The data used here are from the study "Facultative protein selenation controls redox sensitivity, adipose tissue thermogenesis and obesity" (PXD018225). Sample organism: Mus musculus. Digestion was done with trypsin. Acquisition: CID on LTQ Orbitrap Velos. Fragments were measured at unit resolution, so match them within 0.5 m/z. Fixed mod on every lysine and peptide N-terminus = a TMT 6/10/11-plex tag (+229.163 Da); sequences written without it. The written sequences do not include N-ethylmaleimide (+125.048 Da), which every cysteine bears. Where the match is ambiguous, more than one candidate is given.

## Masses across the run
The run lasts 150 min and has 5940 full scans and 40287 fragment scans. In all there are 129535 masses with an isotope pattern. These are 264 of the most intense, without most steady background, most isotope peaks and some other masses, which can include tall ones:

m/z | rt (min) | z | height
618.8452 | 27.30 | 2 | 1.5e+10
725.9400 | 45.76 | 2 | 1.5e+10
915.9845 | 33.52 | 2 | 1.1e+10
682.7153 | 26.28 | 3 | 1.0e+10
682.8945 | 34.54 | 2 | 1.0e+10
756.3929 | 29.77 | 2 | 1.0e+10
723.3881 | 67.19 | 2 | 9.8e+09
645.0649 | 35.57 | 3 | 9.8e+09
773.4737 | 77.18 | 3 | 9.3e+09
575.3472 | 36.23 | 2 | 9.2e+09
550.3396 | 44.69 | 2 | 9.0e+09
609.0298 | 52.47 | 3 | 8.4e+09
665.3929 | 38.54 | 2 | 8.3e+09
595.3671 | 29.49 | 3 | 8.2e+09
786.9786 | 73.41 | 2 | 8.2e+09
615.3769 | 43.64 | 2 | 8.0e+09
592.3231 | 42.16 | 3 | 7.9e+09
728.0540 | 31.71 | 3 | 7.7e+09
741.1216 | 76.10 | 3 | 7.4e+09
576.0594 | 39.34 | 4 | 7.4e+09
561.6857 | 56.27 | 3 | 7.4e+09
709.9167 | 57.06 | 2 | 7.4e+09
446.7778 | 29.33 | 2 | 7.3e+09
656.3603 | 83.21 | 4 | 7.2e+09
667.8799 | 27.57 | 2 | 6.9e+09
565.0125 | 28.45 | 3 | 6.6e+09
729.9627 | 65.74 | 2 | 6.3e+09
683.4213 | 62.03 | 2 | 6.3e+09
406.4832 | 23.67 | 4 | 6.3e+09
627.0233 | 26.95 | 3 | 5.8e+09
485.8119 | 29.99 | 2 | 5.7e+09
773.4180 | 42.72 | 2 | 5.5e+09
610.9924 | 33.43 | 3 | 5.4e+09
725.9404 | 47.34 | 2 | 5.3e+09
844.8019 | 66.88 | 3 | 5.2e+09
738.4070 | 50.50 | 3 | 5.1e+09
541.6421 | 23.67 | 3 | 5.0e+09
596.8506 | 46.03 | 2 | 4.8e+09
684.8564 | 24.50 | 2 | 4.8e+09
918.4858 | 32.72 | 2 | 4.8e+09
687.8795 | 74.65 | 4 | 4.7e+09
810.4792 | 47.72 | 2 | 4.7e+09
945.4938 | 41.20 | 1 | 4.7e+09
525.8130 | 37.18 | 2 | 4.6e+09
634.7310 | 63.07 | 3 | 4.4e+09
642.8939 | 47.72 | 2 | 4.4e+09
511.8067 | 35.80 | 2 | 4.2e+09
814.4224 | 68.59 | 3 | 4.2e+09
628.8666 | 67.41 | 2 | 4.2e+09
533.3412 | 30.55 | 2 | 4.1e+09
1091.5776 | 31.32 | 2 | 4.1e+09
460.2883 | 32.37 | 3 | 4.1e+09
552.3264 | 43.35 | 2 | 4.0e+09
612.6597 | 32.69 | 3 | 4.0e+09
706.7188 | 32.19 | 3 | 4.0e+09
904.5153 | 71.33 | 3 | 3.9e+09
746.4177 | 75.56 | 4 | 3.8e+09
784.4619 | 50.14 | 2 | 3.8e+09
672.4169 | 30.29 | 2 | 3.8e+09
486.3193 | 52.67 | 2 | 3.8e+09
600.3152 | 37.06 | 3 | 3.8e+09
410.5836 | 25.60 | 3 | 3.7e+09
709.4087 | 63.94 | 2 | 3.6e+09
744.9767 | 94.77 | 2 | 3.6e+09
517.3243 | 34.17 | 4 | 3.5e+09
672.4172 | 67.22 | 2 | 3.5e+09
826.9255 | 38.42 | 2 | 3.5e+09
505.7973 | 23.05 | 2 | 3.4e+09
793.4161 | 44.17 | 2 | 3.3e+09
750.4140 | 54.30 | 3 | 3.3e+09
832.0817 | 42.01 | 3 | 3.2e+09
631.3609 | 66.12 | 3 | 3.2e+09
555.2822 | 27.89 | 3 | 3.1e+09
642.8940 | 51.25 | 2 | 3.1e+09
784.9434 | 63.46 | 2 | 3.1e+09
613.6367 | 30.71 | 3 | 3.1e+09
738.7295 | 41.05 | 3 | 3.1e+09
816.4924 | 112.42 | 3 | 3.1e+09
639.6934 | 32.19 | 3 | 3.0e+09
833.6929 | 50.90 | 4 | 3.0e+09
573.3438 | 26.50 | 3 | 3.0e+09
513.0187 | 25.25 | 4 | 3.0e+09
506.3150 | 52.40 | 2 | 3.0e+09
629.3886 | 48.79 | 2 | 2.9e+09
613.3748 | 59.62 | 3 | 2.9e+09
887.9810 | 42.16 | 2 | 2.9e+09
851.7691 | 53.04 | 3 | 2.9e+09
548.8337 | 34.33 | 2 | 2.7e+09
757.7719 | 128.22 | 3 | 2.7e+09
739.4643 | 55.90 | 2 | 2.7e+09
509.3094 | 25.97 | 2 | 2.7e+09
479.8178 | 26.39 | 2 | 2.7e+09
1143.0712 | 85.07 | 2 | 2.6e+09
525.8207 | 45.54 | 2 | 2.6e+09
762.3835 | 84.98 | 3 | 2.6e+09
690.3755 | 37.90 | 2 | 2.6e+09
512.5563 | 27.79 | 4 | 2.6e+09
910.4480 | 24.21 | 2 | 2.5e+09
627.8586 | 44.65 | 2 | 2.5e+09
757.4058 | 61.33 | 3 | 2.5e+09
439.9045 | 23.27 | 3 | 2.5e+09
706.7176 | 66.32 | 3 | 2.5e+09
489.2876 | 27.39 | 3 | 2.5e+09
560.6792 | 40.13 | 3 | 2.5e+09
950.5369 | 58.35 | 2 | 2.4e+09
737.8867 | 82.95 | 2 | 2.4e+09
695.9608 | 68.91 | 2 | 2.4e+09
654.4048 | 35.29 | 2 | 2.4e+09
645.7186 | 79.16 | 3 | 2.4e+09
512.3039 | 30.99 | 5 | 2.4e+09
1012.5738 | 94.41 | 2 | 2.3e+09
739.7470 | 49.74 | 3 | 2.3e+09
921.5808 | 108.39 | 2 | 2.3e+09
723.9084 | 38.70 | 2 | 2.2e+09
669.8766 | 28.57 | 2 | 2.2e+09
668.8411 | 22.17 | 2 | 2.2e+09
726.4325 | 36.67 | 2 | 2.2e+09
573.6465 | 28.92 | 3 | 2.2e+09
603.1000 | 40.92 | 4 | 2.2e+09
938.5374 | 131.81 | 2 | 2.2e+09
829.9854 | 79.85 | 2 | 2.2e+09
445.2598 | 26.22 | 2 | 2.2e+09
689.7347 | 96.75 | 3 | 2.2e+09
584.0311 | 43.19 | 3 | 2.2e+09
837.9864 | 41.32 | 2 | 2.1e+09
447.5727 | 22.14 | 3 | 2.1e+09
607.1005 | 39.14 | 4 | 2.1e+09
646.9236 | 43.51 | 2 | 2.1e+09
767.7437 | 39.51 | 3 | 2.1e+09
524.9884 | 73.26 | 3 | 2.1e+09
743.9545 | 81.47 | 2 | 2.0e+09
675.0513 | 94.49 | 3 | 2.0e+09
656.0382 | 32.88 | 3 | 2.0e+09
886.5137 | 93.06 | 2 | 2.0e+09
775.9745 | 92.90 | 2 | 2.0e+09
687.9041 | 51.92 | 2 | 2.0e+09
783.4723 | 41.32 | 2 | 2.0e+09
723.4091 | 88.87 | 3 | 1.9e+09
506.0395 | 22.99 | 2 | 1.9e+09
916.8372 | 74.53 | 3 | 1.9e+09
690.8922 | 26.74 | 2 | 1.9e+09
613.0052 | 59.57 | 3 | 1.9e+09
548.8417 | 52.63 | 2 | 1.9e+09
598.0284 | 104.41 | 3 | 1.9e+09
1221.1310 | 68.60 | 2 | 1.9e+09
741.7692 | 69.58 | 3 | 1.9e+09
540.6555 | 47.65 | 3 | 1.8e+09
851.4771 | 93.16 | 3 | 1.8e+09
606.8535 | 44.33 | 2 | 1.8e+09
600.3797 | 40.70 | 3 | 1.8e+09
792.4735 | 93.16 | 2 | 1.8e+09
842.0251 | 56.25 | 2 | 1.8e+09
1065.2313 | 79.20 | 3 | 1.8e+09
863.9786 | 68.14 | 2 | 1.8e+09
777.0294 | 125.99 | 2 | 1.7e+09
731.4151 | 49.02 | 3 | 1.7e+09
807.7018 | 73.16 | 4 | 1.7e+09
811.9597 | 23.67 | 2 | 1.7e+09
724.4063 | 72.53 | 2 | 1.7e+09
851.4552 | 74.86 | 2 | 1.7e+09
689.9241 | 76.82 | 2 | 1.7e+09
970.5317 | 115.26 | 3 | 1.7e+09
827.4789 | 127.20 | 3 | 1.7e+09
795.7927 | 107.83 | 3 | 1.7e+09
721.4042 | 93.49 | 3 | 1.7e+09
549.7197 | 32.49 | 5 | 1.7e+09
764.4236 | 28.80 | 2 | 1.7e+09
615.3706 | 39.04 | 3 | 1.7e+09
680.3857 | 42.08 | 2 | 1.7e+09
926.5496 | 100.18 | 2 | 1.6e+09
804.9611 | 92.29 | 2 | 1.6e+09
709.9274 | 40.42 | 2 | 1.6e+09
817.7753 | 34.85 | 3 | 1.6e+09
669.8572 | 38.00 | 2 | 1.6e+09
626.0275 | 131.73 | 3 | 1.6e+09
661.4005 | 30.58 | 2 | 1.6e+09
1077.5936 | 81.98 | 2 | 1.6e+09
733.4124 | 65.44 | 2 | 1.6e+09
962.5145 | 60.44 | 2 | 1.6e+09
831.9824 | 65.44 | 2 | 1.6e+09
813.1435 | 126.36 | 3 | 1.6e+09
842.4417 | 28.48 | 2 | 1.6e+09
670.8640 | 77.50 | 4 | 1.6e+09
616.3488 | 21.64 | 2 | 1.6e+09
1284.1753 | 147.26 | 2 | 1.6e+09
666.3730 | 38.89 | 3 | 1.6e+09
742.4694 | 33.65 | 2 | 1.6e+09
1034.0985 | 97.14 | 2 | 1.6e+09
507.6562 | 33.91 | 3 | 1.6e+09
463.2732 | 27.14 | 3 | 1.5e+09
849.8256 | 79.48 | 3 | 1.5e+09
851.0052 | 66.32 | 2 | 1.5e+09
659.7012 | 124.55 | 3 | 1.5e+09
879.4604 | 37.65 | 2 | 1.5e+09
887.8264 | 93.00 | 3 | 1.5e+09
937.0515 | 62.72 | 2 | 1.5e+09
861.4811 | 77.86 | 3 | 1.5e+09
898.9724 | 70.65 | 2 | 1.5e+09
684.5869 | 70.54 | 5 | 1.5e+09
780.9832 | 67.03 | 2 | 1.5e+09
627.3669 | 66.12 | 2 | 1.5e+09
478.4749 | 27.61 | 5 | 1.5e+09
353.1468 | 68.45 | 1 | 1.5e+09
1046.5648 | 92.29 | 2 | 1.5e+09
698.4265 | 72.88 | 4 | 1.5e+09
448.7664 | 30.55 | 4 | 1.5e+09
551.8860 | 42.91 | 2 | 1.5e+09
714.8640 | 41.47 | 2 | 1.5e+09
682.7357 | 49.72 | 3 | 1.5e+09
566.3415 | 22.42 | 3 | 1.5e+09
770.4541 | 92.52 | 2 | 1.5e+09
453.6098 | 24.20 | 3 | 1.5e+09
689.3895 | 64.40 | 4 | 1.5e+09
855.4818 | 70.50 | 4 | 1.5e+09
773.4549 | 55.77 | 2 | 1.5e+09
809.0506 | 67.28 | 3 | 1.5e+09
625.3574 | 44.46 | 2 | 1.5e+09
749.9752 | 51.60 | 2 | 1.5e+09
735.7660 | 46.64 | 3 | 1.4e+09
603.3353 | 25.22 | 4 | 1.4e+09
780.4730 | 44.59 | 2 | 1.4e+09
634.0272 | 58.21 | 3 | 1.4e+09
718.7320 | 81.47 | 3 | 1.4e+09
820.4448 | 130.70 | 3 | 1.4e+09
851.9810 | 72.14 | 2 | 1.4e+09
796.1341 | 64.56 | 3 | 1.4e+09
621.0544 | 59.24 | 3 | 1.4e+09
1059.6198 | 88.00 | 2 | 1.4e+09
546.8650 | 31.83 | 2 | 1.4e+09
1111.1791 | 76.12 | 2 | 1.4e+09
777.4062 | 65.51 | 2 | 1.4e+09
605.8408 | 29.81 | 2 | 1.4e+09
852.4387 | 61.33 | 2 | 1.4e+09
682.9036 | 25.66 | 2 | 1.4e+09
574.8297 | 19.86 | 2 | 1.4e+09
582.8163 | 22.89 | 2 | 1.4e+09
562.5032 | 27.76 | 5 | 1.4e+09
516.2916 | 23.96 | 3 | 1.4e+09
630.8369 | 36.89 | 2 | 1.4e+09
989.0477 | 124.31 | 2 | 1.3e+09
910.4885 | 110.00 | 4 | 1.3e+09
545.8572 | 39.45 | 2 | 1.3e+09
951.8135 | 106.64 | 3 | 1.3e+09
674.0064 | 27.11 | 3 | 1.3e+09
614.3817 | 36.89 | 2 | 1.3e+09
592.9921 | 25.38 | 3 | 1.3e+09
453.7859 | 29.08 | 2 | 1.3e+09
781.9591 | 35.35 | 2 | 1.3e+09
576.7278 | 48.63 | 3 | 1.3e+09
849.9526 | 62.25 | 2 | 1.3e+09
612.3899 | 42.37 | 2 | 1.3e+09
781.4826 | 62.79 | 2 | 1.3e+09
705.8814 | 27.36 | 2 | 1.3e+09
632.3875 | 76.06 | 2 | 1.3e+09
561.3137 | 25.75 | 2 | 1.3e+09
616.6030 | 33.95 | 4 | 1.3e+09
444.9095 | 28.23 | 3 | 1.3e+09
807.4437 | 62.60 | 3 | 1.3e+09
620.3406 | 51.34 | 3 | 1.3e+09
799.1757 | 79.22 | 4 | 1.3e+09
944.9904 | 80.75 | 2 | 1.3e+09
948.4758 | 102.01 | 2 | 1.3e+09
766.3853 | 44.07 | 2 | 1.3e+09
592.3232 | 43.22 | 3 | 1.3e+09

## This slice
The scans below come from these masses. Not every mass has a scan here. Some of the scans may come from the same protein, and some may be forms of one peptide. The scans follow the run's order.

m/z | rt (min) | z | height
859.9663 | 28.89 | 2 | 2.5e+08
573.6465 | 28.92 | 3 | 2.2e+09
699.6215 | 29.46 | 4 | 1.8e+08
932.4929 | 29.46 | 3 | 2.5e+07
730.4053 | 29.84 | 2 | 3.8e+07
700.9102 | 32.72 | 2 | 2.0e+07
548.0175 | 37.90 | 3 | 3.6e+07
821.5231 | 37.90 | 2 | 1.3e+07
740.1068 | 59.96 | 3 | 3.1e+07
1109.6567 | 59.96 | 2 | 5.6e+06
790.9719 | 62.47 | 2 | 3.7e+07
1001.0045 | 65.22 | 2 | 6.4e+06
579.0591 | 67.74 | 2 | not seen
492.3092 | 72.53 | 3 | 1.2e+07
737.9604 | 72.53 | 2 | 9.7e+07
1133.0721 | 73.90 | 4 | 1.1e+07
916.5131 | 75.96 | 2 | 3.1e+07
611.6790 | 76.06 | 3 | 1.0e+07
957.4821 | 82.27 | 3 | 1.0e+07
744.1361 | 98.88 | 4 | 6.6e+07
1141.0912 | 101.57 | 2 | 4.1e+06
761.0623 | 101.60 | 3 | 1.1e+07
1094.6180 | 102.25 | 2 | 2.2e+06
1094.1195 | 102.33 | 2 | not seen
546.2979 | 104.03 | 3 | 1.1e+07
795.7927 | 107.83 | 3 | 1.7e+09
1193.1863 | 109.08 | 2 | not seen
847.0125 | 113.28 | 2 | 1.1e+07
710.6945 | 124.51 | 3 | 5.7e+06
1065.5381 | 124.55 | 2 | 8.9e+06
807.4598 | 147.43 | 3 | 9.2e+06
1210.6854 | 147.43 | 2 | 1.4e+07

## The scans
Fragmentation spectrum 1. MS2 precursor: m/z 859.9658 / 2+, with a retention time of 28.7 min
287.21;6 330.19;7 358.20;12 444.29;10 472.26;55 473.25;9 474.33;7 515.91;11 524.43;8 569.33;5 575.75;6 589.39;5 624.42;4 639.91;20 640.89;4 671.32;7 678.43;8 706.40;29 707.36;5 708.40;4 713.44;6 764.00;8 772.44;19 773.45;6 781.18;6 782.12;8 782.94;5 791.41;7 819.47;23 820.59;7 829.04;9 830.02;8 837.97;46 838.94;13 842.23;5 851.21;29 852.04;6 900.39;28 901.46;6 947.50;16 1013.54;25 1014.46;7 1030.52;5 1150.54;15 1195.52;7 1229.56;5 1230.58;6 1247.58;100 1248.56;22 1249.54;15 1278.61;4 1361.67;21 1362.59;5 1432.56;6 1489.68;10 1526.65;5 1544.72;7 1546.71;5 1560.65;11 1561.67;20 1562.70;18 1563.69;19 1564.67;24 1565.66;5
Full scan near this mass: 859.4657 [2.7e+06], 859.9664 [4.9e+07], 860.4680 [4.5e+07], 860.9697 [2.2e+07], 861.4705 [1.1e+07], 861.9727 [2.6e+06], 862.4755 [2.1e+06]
Candidate: GANPHLQTFTFTR (prob. 0.99)
Ions assigned: {"y10": 1247.58, "b3": 472.26, "prec-H2O++": 851.21, "b5": 706.40, "y7": 900.39, "y8": 1013.54, "b6": 819.47, "y10 isotope": 1248.56, "y11": 1361.67, "y6": 772.44, "b7": 947.50, "y9": 1150.54, "b2": 358.20, "a3": 444.29, "b3 isotope": 473.25, "a5": 678.43, "y5": 671.32, "a6": 791.41, "b9": 1195.52, "y8 isotope": 1014.46, "b12": 1544.72, "a2": 330.19, "b6 isotope": 820.59, "b1": 287.21, "y12": 1432.56, "y9++": 575.75, "y6 isotope": 773.45, "y10-NH3": 1230.58, "y7 isotope": 901.46, "b8-H2O": 1030.52, "b4": 569.33, "b5 isotope": 707.36, "y10-H2O": 1229.56, "y11 isotope": 1362.59, "y10++": 624.42, "b10-H2O": 1278.61}

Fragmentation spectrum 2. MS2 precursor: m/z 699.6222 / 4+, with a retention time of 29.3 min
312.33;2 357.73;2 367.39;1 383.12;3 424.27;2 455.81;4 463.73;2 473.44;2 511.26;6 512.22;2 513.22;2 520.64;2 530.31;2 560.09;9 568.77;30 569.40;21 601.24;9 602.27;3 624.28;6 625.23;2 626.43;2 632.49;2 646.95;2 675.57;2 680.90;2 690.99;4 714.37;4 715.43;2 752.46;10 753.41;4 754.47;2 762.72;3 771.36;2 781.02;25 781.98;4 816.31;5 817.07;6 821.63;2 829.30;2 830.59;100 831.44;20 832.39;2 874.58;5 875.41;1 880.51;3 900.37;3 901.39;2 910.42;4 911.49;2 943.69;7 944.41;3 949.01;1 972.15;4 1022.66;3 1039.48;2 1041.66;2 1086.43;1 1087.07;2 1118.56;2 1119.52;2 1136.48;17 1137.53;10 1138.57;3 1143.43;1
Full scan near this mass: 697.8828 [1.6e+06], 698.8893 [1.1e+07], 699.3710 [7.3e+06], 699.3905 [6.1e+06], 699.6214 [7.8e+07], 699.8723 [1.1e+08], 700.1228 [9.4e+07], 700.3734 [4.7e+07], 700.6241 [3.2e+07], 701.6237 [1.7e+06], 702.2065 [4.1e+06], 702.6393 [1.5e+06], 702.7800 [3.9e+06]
Candidate: NAGEIGEMKDGVPEGTQLQAHR (prob. 0.99)
Ions assigned: {"b12++": 830.59, "y10++": 568.77, "b11++": 781.02, "y10": 1136.48, "b10++ or y6": 752.46, "y10 isotope": 1137.53, "b4": 601.24, "y5": 624.28, "y4": 511.26, "b5": 714.37, "y8++": 455.81, "b15++": 972.15, "y8": 910.42, "b7": 900.37, "y3": 383.12, "b4 isotope": 602.27, "b16++": 1022.66, "y5 isotope": 625.23, "b6": 771.36, "y8 isotope": 911.49, "b7 isotope": 901.39, "b5 isotope": 715.43, "y4 isotope": 512.22}

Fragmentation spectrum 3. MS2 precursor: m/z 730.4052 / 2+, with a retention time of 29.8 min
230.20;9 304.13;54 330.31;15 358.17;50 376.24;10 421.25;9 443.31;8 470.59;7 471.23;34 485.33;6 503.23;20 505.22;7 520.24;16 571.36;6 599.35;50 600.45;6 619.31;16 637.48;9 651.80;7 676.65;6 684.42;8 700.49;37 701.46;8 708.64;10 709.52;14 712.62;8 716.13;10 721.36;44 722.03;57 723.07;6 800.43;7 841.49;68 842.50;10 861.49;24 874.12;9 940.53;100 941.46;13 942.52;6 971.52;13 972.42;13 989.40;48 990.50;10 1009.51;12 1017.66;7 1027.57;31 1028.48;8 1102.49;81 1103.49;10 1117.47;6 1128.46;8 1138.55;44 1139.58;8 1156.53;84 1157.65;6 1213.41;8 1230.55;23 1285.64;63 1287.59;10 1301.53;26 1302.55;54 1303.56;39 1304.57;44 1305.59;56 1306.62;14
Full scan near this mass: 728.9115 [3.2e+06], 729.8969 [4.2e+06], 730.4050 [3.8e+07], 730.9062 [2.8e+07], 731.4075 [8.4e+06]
Candidate: QLQELVSEER (prob. 0.99)
Ions assigned: {"b6": 940.53, "b8": 1156.53, "y9": 1102.49, "b5": 841.49, "b9": 1285.64, "y2": 304.13, "b3": 599.35, "b1": 358.17, "y8": 989.40, "prec-H2O++": 721.36, "b2": 471.23, "b7": 1027.57, "y7": 861.49, "y4-NH3": 503.23, "y5": 619.31, "y4": 520.24, "a1": 330.31, "y8-NH3": 972.42, "b6 isotope": 941.46, "y8-H2O": 971.52, "b7-H2O": 1009.51, "y9 isotope": 1103.49, "y8 isotope": 990.50, "b5 isotope": 842.50, "b7 isotope": 1028.48, "a2": 443.31, "b3 isotope": 600.45, "b8 isotope": 1157.65, "a3": 571.36}

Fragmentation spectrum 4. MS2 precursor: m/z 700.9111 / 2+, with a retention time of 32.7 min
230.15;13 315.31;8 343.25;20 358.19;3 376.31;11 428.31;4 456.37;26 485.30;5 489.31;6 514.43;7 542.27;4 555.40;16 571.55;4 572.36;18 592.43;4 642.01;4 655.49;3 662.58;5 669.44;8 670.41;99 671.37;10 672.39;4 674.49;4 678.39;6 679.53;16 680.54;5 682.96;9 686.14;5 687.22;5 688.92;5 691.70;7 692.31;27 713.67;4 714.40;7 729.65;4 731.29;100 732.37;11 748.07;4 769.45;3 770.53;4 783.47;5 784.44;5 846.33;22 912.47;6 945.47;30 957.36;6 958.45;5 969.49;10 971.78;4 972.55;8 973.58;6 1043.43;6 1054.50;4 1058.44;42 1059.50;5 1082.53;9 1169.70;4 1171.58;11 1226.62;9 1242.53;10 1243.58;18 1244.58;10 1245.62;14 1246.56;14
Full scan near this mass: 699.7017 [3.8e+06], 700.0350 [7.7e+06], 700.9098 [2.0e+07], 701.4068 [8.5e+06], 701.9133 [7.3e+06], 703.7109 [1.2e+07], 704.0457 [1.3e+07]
Candidate: LLVDNQGLSGR (prob. 0.99)
Ions assigned: {"y7": 731.29, "b4": 670.41, "y10": 1058.44, "y9": 945.47, "b2": 456.37, "y8": 846.33, "b1": 343.25, "b3": 555.40, "y7 isotope": 732.37, "b7": 969.49, "b4 isotope": 671.37, "b10": 1226.62, "b8": 1082.53, "a1": 315.31, "y7-NH3": 714.40, "b6": 912.47, "y5": 489.31, "b5": 784.44, "y10 isotope": 1059.50, "b9": 1169.70, "a2": 428.31}

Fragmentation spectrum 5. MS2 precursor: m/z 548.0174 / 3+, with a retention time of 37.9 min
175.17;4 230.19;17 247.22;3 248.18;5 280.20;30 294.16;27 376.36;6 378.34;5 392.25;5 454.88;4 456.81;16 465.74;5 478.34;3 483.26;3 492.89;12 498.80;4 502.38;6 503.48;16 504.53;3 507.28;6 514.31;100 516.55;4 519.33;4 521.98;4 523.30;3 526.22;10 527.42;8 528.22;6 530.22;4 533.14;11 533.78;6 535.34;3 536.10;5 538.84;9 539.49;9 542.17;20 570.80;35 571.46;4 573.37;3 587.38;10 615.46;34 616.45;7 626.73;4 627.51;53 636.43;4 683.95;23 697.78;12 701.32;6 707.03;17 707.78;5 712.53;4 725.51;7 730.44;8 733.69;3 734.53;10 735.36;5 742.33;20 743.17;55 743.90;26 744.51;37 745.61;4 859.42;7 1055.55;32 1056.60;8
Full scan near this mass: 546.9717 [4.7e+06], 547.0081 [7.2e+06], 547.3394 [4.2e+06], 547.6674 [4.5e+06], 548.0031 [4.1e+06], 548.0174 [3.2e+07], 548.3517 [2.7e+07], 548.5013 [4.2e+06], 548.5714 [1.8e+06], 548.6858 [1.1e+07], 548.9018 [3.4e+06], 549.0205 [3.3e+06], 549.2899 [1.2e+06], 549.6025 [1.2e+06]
Candidate: KPVEDIILTR (prob. 0.99)
Ions assigned: {"b5++": 514.31, "b7++": 627.51, "b6++": 570.80, "y5": 615.46, "y9": 1055.55, "b1++": 294.16, "b8++": 683.95, "prec-H2O+++": 542.17, "b4++": 456.81, "b9++": 734.53, "b1": 587.38, "y9 isotope": 1056.60, "y6": 730.44, "y7": 859.42, "y5 isotope": 616.45, "y4": 502.38, "b3++": 392.25, "y1": 175.17}

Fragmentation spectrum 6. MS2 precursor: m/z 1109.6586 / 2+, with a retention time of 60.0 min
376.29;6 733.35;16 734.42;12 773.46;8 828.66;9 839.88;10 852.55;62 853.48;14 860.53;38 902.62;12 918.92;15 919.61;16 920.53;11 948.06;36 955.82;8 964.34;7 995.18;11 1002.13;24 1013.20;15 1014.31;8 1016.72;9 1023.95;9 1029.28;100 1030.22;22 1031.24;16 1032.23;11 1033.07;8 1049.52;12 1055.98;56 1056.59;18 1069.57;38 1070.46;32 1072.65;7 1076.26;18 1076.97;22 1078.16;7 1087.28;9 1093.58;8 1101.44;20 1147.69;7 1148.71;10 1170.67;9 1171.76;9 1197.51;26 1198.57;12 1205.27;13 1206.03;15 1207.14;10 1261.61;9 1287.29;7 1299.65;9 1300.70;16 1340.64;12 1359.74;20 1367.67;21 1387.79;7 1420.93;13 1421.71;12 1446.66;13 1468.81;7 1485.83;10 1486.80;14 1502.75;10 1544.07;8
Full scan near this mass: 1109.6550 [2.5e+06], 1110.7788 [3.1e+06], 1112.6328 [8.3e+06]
Candidate: WKGQLVESVGWNK (prob. 0.90)
Ions assigned: {"y4": 733.35, "y6": 919.61, "y6 isotope": 920.53, "b9": 1485.83, "b6": 1170.67, "b7": 1299.65, "b6 isotope": 1171.76, "b2": 773.46, "y8": 1147.69, "b9-NH3": 1468.81, "y1": 376.29}

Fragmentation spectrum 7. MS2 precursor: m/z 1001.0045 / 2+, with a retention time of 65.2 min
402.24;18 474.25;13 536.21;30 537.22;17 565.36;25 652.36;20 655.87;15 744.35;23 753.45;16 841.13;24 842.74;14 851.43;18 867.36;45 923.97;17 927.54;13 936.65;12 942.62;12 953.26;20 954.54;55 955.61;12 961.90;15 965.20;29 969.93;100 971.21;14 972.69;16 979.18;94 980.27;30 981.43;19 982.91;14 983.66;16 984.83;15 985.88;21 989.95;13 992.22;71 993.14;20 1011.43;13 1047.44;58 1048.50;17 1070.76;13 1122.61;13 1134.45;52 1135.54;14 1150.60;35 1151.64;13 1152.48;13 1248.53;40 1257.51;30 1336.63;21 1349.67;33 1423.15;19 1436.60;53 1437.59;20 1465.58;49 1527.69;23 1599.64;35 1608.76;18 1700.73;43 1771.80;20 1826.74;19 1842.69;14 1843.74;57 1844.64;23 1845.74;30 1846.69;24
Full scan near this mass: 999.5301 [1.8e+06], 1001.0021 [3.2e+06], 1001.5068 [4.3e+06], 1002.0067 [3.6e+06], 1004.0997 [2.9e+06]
Candidate: ATYSTNSPVWEE(me)AFR (prob. 0.85); another sequence or form (prob. 0.15)
Ions assigned: {"prec-H2O++": 992.22, "y8": 1047.44, "b7": 954.54, "y12": 1436.60, "y9": 1134.45, "b11": 1465.58, "b6": 867.36, "y14": 1700.73, "y10": 1248.53, "y13": 1599.64, "b9": 1150.60, "y11": 1349.67, "y4": 536.21, "b3": 565.36, "b10": 1336.63, "y12 isotope": 1437.59, "b4": 652.36, "b14": 1826.74, "b2": 402.24, "y6": 851.43, "b12": 1608.76, "y8 isotope": 1048.50, "b5": 753.45, "y9 isotope": 1135.54, "b9 isotope": 1151.64, "b7 isotope": 955.61}

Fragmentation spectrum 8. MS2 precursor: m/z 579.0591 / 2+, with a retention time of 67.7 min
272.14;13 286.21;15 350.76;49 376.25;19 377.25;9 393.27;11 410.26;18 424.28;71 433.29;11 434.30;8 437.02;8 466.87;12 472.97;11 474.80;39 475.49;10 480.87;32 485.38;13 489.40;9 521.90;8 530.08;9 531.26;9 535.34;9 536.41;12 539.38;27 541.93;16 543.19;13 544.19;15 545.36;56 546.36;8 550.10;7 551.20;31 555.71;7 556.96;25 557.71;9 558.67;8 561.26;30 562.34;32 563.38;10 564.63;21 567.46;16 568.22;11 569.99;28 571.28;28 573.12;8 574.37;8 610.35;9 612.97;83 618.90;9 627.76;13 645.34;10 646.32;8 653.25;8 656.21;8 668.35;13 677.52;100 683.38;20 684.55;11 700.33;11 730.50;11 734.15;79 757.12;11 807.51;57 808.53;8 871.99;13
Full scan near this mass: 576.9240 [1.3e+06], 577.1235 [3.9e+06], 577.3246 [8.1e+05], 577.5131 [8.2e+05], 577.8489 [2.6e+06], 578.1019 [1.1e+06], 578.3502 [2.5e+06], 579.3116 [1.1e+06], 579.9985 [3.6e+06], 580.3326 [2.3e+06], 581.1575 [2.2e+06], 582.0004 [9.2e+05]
Candidate: unknown

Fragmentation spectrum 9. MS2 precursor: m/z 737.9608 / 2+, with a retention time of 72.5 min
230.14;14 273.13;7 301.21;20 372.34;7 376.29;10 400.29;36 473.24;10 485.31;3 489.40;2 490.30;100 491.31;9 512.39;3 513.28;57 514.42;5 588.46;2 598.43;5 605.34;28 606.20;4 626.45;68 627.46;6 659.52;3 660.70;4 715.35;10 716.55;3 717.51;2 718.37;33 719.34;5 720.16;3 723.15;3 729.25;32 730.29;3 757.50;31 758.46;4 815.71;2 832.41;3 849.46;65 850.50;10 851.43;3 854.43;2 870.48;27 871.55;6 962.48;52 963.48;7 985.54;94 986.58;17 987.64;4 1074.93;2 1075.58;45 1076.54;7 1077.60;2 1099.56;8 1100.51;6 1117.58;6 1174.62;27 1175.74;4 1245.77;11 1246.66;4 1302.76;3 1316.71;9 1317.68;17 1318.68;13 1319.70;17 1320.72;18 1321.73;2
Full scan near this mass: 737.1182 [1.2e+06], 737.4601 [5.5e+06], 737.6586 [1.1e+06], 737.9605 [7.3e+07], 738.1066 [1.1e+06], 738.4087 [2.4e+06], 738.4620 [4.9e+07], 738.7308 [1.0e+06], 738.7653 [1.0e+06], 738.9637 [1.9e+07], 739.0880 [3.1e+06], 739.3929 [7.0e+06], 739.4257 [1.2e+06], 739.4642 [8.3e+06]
Candidate: AVLIMLDNK (prob. 0.99)
Ions assigned: {"y2": 490.30, "b7": 985.54, "b4": 626.45, "y5": 849.46, "b3": 513.28, "y6": 962.48, "y7": 1075.58, "b2": 400.29, "y4": 718.37, "prec-H2O++": 729.25, "b5": 757.50, "y3": 605.34, "y8": 1174.62, "b6": 870.48, "b1": 301.21, "b7 isotope": 986.58, "y1": 376.29, "y2-NH3": 473.24, "y5 isotope": 850.50, "y2 isotope": 491.31, "b8": 1099.56, "y6 isotope": 963.48, "a1": 273.13, "a2": 372.34, "y7 isotope": 1076.54, "b4 isotope": 627.46, "b8 isotope": 1100.51, "b6 isotope": 871.55, "b3 isotope": 514.42, "y4 isotope": 719.34, "a4": 598.43, "b5 isotope": 758.46, "y3 isotope": 606.20, "y8 isotope": 1175.74, "a3": 485.31, "y5-NH3": 832.41}

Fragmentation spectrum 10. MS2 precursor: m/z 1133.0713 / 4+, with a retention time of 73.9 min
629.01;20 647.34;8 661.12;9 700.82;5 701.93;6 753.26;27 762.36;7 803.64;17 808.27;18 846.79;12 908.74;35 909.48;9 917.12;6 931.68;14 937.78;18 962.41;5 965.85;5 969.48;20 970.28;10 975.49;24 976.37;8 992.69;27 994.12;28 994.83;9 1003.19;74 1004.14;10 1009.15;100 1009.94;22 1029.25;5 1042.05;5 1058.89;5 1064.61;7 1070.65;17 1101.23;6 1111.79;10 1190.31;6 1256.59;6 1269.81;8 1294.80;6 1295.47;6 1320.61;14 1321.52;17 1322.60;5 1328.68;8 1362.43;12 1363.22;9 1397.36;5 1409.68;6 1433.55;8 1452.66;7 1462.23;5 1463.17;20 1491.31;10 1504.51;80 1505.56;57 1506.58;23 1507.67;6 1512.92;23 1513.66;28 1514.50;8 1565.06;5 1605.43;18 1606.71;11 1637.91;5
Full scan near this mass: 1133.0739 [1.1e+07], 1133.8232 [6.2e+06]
Candidate: KPFFYDGSPEKPPEDDADSLTPSPSSSSLDTWGAGR at M+1 (prob. 0.90)
Ions assigned: {"b21+++": 1009.15, "y15": 1504.51, "y15 isotope": 1505.56, "b18+++": 908.74, "b11++": 992.69, "b21++": 1512.92, "y16": 1605.43, "y13": 1320.61, "b18++": 1362.43, "y22++": 1111.79, "y6": 647.34, "y7": 762.36, "b6": 1256.59, "y9": 962.41, "b8++": 700.82, "b20++": 1462.23}

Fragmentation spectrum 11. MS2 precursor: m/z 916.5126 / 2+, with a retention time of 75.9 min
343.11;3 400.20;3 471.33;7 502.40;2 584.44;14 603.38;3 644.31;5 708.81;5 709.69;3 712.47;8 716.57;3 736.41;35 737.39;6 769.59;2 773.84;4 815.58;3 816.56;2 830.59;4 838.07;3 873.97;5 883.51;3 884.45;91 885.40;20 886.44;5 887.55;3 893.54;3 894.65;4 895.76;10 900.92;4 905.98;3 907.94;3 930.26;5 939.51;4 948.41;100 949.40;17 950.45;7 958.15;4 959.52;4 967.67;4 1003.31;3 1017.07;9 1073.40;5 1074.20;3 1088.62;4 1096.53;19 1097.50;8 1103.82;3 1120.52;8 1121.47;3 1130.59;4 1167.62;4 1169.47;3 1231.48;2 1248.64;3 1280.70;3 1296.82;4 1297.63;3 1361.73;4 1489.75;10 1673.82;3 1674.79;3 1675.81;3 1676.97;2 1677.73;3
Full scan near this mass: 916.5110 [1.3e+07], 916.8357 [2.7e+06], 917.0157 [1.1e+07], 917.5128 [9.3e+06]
Candidate: LGALQGDPDALTLYR (prob. 0.99)
Ions assigned: {"y8": 948.41, "b7": 884.45, "y6": 736.41, "b7 isotope": 885.40, "b9": 1096.53, "y8 isotope": 949.40, "b4": 584.44, "y14": 1489.75, "y10": 1120.52, "b5": 712.47, "b9 isotope": 1097.50, "b3": 471.33, "y6 isotope": 737.39, "y12": 1361.73, "b10": 1167.62, "b1": 343.11, "b11": 1280.70, "b2": 400.20, "y10 isotope": 1121.47, "y11": 1248.64, "y11-NH3": 1231.48, "b6": 769.59}

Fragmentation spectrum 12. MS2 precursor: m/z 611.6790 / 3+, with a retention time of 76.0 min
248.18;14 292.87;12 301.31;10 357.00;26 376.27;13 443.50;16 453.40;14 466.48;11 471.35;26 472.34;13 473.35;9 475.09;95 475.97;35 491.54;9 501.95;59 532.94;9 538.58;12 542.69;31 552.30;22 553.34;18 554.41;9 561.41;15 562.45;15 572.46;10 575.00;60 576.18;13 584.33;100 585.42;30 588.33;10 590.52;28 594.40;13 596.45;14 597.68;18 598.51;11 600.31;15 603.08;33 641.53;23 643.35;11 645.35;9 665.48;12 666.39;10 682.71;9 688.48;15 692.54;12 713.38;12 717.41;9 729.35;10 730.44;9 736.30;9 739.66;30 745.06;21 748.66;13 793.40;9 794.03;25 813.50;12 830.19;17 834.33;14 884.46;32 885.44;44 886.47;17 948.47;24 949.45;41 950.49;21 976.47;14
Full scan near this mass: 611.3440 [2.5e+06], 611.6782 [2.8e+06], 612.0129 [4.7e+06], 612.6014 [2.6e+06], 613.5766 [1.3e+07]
Candidate: LGALQGDPDALTLYR at M+1 (prob. 0.75); LGALQ(deam)GDPDALTLYR (prob. 0.25)
Deamidation and a 13C precursor both add about 1 Da.
Ions assigned for the first candidate: {"b4 or b10++": 584.33, "y8++": 475.09, "b7": 884.46, "b3": 471.35, "y8": 948.47, "y4": 552.30, "y5": 665.48, "y6 or y14-H2O++": 736.30, "b8++": 491.54}

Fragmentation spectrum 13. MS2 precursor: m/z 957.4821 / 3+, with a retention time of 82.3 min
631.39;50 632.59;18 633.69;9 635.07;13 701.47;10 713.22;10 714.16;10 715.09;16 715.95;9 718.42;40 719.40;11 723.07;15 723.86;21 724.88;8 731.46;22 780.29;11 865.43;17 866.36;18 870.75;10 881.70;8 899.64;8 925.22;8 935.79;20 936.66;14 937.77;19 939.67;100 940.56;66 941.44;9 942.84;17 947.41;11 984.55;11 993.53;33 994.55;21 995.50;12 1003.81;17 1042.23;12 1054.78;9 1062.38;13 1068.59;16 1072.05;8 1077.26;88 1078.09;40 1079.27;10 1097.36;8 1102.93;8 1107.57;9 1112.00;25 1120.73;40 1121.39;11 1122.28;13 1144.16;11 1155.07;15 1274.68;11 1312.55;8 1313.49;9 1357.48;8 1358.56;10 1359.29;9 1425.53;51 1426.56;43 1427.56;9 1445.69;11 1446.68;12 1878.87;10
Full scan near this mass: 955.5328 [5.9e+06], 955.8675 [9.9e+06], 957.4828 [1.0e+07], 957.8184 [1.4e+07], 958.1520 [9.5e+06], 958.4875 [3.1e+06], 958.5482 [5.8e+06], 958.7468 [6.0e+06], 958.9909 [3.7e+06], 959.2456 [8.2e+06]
Candidate: ENCPACSQLPQNIQFSPSAK (prob. 0.90)
Ions assigned: {"b13++": 939.67, "b15++": 1077.26, "b9": 1425.53, "y4": 631.39, "b9 isotope": 1426.56, "b16++": 1120.73, "y5": 718.42, "y7": 993.53, "y7 isotope": 994.55, "y11++": 723.86, "y4 isotope": 632.59, "y6": 865.43, "y11 isotope": 1446.68, "b4-H2O or y12++": 780.29, "y5 isotope": 719.40, "y11": 1445.69, "b8": 1312.55, "b6": 1097.36}

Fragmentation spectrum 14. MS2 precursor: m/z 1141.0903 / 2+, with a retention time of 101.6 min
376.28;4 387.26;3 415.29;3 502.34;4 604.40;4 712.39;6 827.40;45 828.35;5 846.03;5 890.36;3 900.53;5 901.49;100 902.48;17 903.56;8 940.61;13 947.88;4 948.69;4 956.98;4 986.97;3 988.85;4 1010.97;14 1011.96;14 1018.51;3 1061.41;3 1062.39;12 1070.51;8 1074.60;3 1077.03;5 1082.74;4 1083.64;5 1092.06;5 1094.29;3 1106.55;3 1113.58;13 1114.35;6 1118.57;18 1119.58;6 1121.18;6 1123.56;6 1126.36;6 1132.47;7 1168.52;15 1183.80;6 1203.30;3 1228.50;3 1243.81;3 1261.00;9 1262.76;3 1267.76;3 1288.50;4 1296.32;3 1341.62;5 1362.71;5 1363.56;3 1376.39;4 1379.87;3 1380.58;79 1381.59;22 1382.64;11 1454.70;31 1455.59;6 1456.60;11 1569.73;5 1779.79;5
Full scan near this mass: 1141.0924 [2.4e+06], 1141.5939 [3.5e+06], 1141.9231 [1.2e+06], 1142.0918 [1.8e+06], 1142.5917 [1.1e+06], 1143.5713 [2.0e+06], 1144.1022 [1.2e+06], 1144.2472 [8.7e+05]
Candidate: GQSPLDLCPDPSLCK (prob. 0.99)
Ions assigned: {"y5": 901.49, "b10": 1380.58, "b6": 827.40, "y9": 1454.70, "b10 isotope": 1381.59, "y5 isotope": 902.48, "b8": 1168.52, "b7": 940.61, "y7": 1113.58, "b5": 712.39, "y9 isotope": 1455.59, "y12": 1779.79, "y10": 1569.73, "b6 isotope": 828.35, "y8": 1341.62, "b10-H2O": 1362.71, "b3": 502.34, "y2": 604.40, "y1": 376.28, "b2": 415.29, "a2": 387.26, "y12++": 890.36}

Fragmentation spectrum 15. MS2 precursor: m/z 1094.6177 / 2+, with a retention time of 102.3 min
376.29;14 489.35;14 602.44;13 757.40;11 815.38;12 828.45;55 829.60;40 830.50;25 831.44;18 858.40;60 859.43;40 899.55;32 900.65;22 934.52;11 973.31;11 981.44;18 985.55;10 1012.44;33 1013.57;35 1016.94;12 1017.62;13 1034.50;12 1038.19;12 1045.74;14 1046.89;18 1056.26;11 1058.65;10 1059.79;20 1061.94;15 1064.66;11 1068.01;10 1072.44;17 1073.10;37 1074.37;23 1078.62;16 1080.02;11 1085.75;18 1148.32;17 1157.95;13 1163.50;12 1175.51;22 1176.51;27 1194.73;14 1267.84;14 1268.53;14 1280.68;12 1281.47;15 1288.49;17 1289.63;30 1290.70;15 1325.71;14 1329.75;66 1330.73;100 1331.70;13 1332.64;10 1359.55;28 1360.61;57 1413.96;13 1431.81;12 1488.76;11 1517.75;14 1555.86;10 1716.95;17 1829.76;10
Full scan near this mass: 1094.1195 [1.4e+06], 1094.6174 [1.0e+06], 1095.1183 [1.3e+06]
Candidate: ELCGTPGYLAPEILK at M+1 (prob. 0.99)
Ions assigned: {"y10": 1329.75, "b5": 858.40, "y5": 828.45, "b5 isotope": 859.43, "b7": 1012.44, "y6": 899.55, "b10": 1359.55, "y6 isotope": 900.65, "b8": 1175.51, "b9": 1288.49, "y2": 489.35, "y1": 376.29, "y3": 602.44, "b4": 757.40}

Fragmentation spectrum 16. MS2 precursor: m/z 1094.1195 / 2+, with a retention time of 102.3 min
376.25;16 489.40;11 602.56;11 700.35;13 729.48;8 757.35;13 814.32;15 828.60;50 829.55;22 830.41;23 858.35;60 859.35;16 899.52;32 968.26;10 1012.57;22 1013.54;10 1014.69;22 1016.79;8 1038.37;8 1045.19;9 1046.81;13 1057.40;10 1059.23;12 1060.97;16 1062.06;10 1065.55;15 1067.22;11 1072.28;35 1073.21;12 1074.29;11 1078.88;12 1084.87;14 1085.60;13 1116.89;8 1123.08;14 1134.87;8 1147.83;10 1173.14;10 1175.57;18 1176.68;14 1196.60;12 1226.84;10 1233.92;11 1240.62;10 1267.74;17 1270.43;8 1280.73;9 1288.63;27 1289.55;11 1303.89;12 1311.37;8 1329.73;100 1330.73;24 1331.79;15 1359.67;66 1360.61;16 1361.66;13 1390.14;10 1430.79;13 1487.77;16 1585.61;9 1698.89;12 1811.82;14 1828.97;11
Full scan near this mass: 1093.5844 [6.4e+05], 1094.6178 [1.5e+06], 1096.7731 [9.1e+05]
Candidate: ELCGTPGYLAPEILK (prob. 0.99)
Ions assigned: {"y10": 1329.73, "b10": 1359.67, "b5": 858.35, "y5": 828.60, "y6": 899.52, "b9": 1288.63, "y10 isotope": 1330.73, "a5": 830.41, "y5 isotope": 829.55, "y7": 1012.57, "b8 or y8": 1175.57, "y12": 1487.77, "b5 isotope": 859.35, "b10 isotope": 1360.61, "y1": 376.25, "prec-H2O++": 1084.87, "b14": 1811.82, "b3": 700.35, "y11": 1430.79, "b4": 757.35, "b13 or y13-NH3": 1698.89, "b9 isotope": 1289.55, "y14": 1828.97, "y2": 489.40, "y7 isotope": 1013.54, "b12": 1585.61, "b9-H2O": 1270.43}

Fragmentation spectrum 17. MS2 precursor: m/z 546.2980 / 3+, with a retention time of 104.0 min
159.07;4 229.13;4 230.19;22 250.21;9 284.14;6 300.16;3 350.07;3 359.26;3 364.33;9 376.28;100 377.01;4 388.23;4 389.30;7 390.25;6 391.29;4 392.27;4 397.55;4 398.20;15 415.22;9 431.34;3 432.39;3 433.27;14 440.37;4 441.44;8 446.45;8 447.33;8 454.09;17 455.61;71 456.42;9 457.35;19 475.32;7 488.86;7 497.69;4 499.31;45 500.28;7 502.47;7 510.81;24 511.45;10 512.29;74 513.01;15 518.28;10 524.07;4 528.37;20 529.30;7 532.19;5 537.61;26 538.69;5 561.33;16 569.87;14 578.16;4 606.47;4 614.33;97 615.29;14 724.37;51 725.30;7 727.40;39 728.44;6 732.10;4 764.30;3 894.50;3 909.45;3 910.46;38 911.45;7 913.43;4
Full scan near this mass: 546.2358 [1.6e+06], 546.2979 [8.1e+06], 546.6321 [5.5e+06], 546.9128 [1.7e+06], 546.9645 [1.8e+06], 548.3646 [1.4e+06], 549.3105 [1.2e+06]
Candidate: SLMYWLDPNLR (prob. 0.99)
Ions assigned: {"y5": 614.33, "b6++": 512.29, "b5++": 455.61, "b4": 724.37, "y4": 499.31, "y6": 727.40, "b5": 910.46, "y7++": 457.35, "b3": 561.33, "b7++": 569.87, "y5 isotope": 615.29, "y6++": 364.33, "y4++": 250.21, "y4 isotope": 500.28, "b4 isotope": 725.30, "b5 isotope": 911.45, "y6 isotope": 728.44, "y7": 913.43, "Imm-W": 159.07}

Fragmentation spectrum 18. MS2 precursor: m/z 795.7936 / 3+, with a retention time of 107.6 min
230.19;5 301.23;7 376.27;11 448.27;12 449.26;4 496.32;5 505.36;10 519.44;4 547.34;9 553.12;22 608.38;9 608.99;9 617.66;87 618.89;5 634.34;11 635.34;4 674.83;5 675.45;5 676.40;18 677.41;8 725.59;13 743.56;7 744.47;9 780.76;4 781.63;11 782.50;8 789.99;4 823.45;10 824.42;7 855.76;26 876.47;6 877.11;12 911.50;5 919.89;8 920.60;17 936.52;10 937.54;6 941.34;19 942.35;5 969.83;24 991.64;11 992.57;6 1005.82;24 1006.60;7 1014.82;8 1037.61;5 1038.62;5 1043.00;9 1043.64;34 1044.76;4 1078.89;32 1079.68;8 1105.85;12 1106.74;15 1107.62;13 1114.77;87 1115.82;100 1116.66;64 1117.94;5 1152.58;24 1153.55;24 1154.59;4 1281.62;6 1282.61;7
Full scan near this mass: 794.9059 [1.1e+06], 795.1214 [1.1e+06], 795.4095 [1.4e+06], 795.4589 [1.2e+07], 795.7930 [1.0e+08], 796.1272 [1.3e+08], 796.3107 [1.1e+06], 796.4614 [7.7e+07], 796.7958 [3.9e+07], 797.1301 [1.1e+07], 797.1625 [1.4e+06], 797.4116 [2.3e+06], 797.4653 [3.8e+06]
Candidate: AFVEFLTDEIKEEK (prob. 0.99)
Ions assigned: {"y6++": 617.66, "y10++": 855.76, "y12++": 969.83, "b8": 1152.58, "b13++": 1005.82, "y5++": 553.12, "b12++": 941.34, "b4": 676.40, "y8++": 725.59, "b2": 448.27, "y3": 634.34, "y4": 991.64, "y1": 376.27, "b5": 823.45, "y2": 505.36, "b6": 936.52, "b3": 547.34, "y13++": 1043.00, "b4 isotope": 677.41, "y11++": 919.89, "b1": 301.23, "b9": 1281.62, "b11++": 876.47, "b6 isotope": 937.54, "y4 isotope": 992.57, "y4++": 496.32, "b7": 1037.61, "y7++": 674.83, "y3 isotope": 635.34, "b2 isotope": 449.26}

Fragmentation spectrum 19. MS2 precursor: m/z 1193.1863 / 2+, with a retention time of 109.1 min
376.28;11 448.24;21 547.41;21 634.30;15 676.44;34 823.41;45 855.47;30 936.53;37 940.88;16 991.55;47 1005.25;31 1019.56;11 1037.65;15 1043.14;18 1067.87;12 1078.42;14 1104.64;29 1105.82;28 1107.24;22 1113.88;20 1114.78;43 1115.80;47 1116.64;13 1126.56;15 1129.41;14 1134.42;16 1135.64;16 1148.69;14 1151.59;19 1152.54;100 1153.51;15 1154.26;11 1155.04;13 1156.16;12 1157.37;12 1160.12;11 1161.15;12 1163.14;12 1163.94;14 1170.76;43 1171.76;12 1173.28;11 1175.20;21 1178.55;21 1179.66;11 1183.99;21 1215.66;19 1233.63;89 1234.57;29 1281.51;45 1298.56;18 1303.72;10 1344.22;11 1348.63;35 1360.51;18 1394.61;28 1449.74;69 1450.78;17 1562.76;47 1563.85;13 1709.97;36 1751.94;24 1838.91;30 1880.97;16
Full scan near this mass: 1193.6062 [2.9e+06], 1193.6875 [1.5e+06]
The same neutral mass as scan 18, at another charge, but 2 min later. Shared peaks include scan 18's b7, b8, b9, y1, y3, y4, y10++ and y13++.
Candidate: AFVEFLTDEIKEEK (prob. 0.99)
Ions assigned: {"b8": 1152.54, "y6": 1233.63, "y8": 1449.74, "y9": 1562.76, "y4": 991.55, "b5": 823.41, "b9": 1281.51, "b6": 936.53, "y10": 1709.97, "y7": 1348.63, "b4": 676.44, "y11": 1838.91, "y10++": 855.47, "y5": 1104.64, "y6 isotope": 1234.57, "b10": 1394.61, "b11": 1751.94, "b3": 547.41, "prec-H2O++": 1183.99, "b2": 448.24, "y6-H2O": 1215.66, "y13++": 1043.14, "y8 isotope": 1450.78, "b8-H2O": 1134.42, "b12": 1880.97, "y3": 634.30, "b8 isotope": 1153.51, "b7": 1037.65, "y9 isotope": 1563.85, "y1": 376.28, "b7-H2O": 1019.56}

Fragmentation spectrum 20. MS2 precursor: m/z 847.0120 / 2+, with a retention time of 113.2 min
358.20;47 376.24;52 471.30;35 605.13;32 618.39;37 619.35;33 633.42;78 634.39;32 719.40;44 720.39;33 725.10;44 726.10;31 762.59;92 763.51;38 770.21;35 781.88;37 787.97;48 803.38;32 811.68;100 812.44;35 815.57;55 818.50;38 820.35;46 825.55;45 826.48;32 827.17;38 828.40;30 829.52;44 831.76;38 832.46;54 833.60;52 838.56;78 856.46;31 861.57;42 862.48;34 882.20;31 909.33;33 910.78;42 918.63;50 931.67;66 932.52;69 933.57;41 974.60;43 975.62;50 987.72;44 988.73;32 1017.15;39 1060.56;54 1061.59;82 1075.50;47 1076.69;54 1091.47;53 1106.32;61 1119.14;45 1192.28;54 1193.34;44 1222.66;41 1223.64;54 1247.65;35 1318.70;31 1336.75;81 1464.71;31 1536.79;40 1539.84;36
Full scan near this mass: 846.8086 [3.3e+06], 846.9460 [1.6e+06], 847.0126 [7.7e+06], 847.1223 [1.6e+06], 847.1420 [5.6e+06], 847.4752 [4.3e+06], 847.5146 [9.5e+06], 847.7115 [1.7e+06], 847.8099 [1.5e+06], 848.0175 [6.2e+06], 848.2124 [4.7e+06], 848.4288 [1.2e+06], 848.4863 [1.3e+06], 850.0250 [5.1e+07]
Candidate: QLFTLVEWAK (prob. 0.99)
Ions assigned: {"y3": 633.42, "b5": 832.46, "b7": 1060.56, "y1": 376.24, "b1": 358.20, "y7": 1075.50, "b4": 719.40, "y6": 974.60, "y5": 861.57, "y8": 1222.66, "b3": 618.39, "b2": 471.30, "y3 isotope": 634.39}

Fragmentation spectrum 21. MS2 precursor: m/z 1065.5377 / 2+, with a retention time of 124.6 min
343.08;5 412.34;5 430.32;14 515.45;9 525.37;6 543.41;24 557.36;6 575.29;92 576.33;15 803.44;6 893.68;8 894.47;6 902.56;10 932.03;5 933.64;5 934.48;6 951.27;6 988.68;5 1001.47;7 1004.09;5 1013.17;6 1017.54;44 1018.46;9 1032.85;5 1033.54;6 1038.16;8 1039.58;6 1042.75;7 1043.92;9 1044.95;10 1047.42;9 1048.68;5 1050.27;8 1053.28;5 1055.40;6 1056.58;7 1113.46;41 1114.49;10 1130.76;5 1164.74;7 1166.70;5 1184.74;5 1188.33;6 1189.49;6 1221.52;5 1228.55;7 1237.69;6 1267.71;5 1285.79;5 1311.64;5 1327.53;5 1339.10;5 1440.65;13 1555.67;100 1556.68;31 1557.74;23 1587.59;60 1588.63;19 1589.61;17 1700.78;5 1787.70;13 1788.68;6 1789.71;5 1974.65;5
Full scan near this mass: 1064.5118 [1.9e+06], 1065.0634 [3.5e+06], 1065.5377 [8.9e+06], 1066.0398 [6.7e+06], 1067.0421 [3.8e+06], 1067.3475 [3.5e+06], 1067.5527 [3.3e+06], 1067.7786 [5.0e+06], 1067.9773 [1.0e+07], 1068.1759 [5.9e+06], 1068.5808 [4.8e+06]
Candidate: ISIPYVDFFEDPSSER (prob. 0.99)
Ions assigned: {"b11": 1555.67, "y5": 575.29, "y13": 1587.59, "b7": 1017.54, "y9": 1113.46, "b11 isotope": 1556.68, "b3": 543.41, "y13 isotope": 1588.63, "y5 isotope": 576.33, "b2": 430.32, "y15": 1787.70, "b10": 1440.65, "b6": 902.56, "y9 isotope": 1114.49, "a3": 515.45, "b7 isotope": 1018.46, "y10": 1228.55, "prec-H2O++": 1056.58, "b8": 1164.74, "y15 isotope": 1788.68, "b5": 803.44, "b3-H2O": 525.37, "y14": 1700.78, "b1": 343.08, "b2-H2O": 412.34, "y11": 1327.53, "b9": 1311.64}

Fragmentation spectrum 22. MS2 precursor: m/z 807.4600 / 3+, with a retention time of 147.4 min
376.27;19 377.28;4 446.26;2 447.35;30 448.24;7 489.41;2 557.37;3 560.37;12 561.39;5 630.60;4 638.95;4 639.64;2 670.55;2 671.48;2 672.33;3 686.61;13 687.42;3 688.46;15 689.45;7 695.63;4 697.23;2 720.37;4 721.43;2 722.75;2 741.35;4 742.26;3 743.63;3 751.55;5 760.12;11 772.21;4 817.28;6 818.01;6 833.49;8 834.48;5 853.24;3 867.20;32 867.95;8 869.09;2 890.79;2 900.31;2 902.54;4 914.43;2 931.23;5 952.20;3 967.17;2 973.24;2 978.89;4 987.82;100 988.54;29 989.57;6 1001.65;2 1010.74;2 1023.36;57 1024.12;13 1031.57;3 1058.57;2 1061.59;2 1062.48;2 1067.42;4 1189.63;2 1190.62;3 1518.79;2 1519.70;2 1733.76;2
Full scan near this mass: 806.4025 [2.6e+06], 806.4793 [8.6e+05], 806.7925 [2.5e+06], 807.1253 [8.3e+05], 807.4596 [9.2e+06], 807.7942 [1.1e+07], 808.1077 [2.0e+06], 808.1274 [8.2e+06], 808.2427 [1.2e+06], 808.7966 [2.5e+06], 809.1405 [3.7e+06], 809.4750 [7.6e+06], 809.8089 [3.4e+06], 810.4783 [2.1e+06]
Candidate: TLLYLCQSLEDVQLAK (prob. 0.99)
Ions assigned: {"b14++": 987.82, "b15++": 1023.36, "b12++": 867.20, "y2": 447.35, "y14++": 988.54, "y1": 376.27, "y4": 688.46, "b9-H2O++": 686.61, "y3": 560.37, "b10++": 760.12, "b5": 833.49, "y2 isotope": 448.24, "y4 isotope": 689.45, "b13++": 931.23, "b5 isotope": 834.48, "y3 isotope": 561.39, "b9++": 695.63, "y1 isotope": 377.28, "b4": 720.37, "y6": 902.54, "b8++": 638.95, "b3": 557.37, "y7": 1031.57, "b4 isotope": 721.43, "b7": 1189.63, "b6": 1061.59, "b10": 1518.79}

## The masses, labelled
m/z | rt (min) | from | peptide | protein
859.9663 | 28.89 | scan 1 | GANPHLQTFTFTR | Esyt1
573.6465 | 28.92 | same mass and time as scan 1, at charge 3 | GANPHLQTFTFTR | Esyt1
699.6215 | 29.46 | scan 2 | NAGEIGEMKDGVPEGTQLQAHR | Ybx3 (or a close relative)
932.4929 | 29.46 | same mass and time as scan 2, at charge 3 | NAGEIGEMKDGVPEGTQLQAHR | Ybx3 (or a close relative)
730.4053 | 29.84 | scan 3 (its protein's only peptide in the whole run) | QLQELVSEER | Mtrf1 (rests on one peptide)
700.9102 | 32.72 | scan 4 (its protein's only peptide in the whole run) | LLVDNQGLSGR | Sash1 (rests on one peptide)
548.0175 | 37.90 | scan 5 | KPVEDIILTR | Tubgcp2
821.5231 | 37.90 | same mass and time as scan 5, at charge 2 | KPVEDIILTR | Tubgcp2
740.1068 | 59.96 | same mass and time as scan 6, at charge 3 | WKGQLVESVGWNK | Vps18
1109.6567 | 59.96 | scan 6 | WKGQLVESVGWNK | Vps18
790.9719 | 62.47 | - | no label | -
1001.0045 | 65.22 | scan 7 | ATYSTNSPVWEE(me)AFR | Esyt1
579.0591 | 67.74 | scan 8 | no label | -
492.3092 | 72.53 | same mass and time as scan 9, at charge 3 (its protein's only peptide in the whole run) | AVLIMLDNK | Emc9 (rests on one peptide)
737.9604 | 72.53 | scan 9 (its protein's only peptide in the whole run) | AVLIMLDNK | Emc9 (rests on one peptide)
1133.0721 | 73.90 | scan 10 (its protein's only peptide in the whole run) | KPFFYDGSPEKPPEDDADSLTPSPSSSSLDTWGAGR at M+1 | Sash1 (rests on one peptide)
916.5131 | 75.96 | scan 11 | LGALQGDPDALTLYR | Vps18
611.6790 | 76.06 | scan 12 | LGALQGDPDALTLYR at M+1 (uncertain) | Vps18
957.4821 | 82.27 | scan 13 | ENCPACSQLPQNIQFSPSAK | Uba3
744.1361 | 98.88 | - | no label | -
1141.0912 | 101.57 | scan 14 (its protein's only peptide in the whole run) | GQSPLDLCPDPSLCK | Mib1 (rests on one peptide)
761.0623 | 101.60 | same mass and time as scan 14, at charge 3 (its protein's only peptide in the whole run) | GQSPLDLCPDPSLCK | Mib1 (rests on one peptide)
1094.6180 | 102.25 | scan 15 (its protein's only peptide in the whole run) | ELCGTPGYLAPEILK at M+1 | Phkg2 (rests on one peptide)
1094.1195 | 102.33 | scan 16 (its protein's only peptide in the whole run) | ELCGTPGYLAPEILK | Phkg2 (rests on one peptide)
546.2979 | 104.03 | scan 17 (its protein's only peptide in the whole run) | SLMYWLDPNLR | Ptdss1 (rests on one peptide)
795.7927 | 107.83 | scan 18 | AFVEFLTDEIKEEK | C1qbp
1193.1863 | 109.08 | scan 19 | AFVEFLTDEIKEEK | C1qbp
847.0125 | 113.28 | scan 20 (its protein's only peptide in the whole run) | QLFTLVEWAK | Rxrb (or a close relative) (rests on one peptide)
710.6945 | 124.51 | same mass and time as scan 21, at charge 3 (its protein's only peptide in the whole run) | ISIPYVDFFEDPSSER | Snx14 (rests on one peptide)
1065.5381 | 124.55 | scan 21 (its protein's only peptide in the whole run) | ISIPYVDFFEDPSSER | Snx14 (rests on one peptide)
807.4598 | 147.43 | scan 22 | TLLYLCQSLEDVQLAK | Ptcd2
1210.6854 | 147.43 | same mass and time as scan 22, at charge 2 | TLLYLCQSLEDVQLAK | Ptcd2

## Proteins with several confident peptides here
- Scans 1 and 7: 2 peptides of Extended synaptotagmin-1 (Esyt1, Q3U7R1). These scans cover residues 161-173 and 506-520 of its 1092 residues.
- Scans 4 and 10: 2 peptides of SAM and SH3 domain-containing protein 1 (Sash1, P59808). These scans cover residues 306-341 and 703-713 of its 1230 residues.
- Scans 6, 11 and 12: 2 peptides of Vacuolar protein sorting-associated protein 18 homolog (Vps18, Q8R307). These scans cover residues 137-149 and 503-517 of its 973 residues.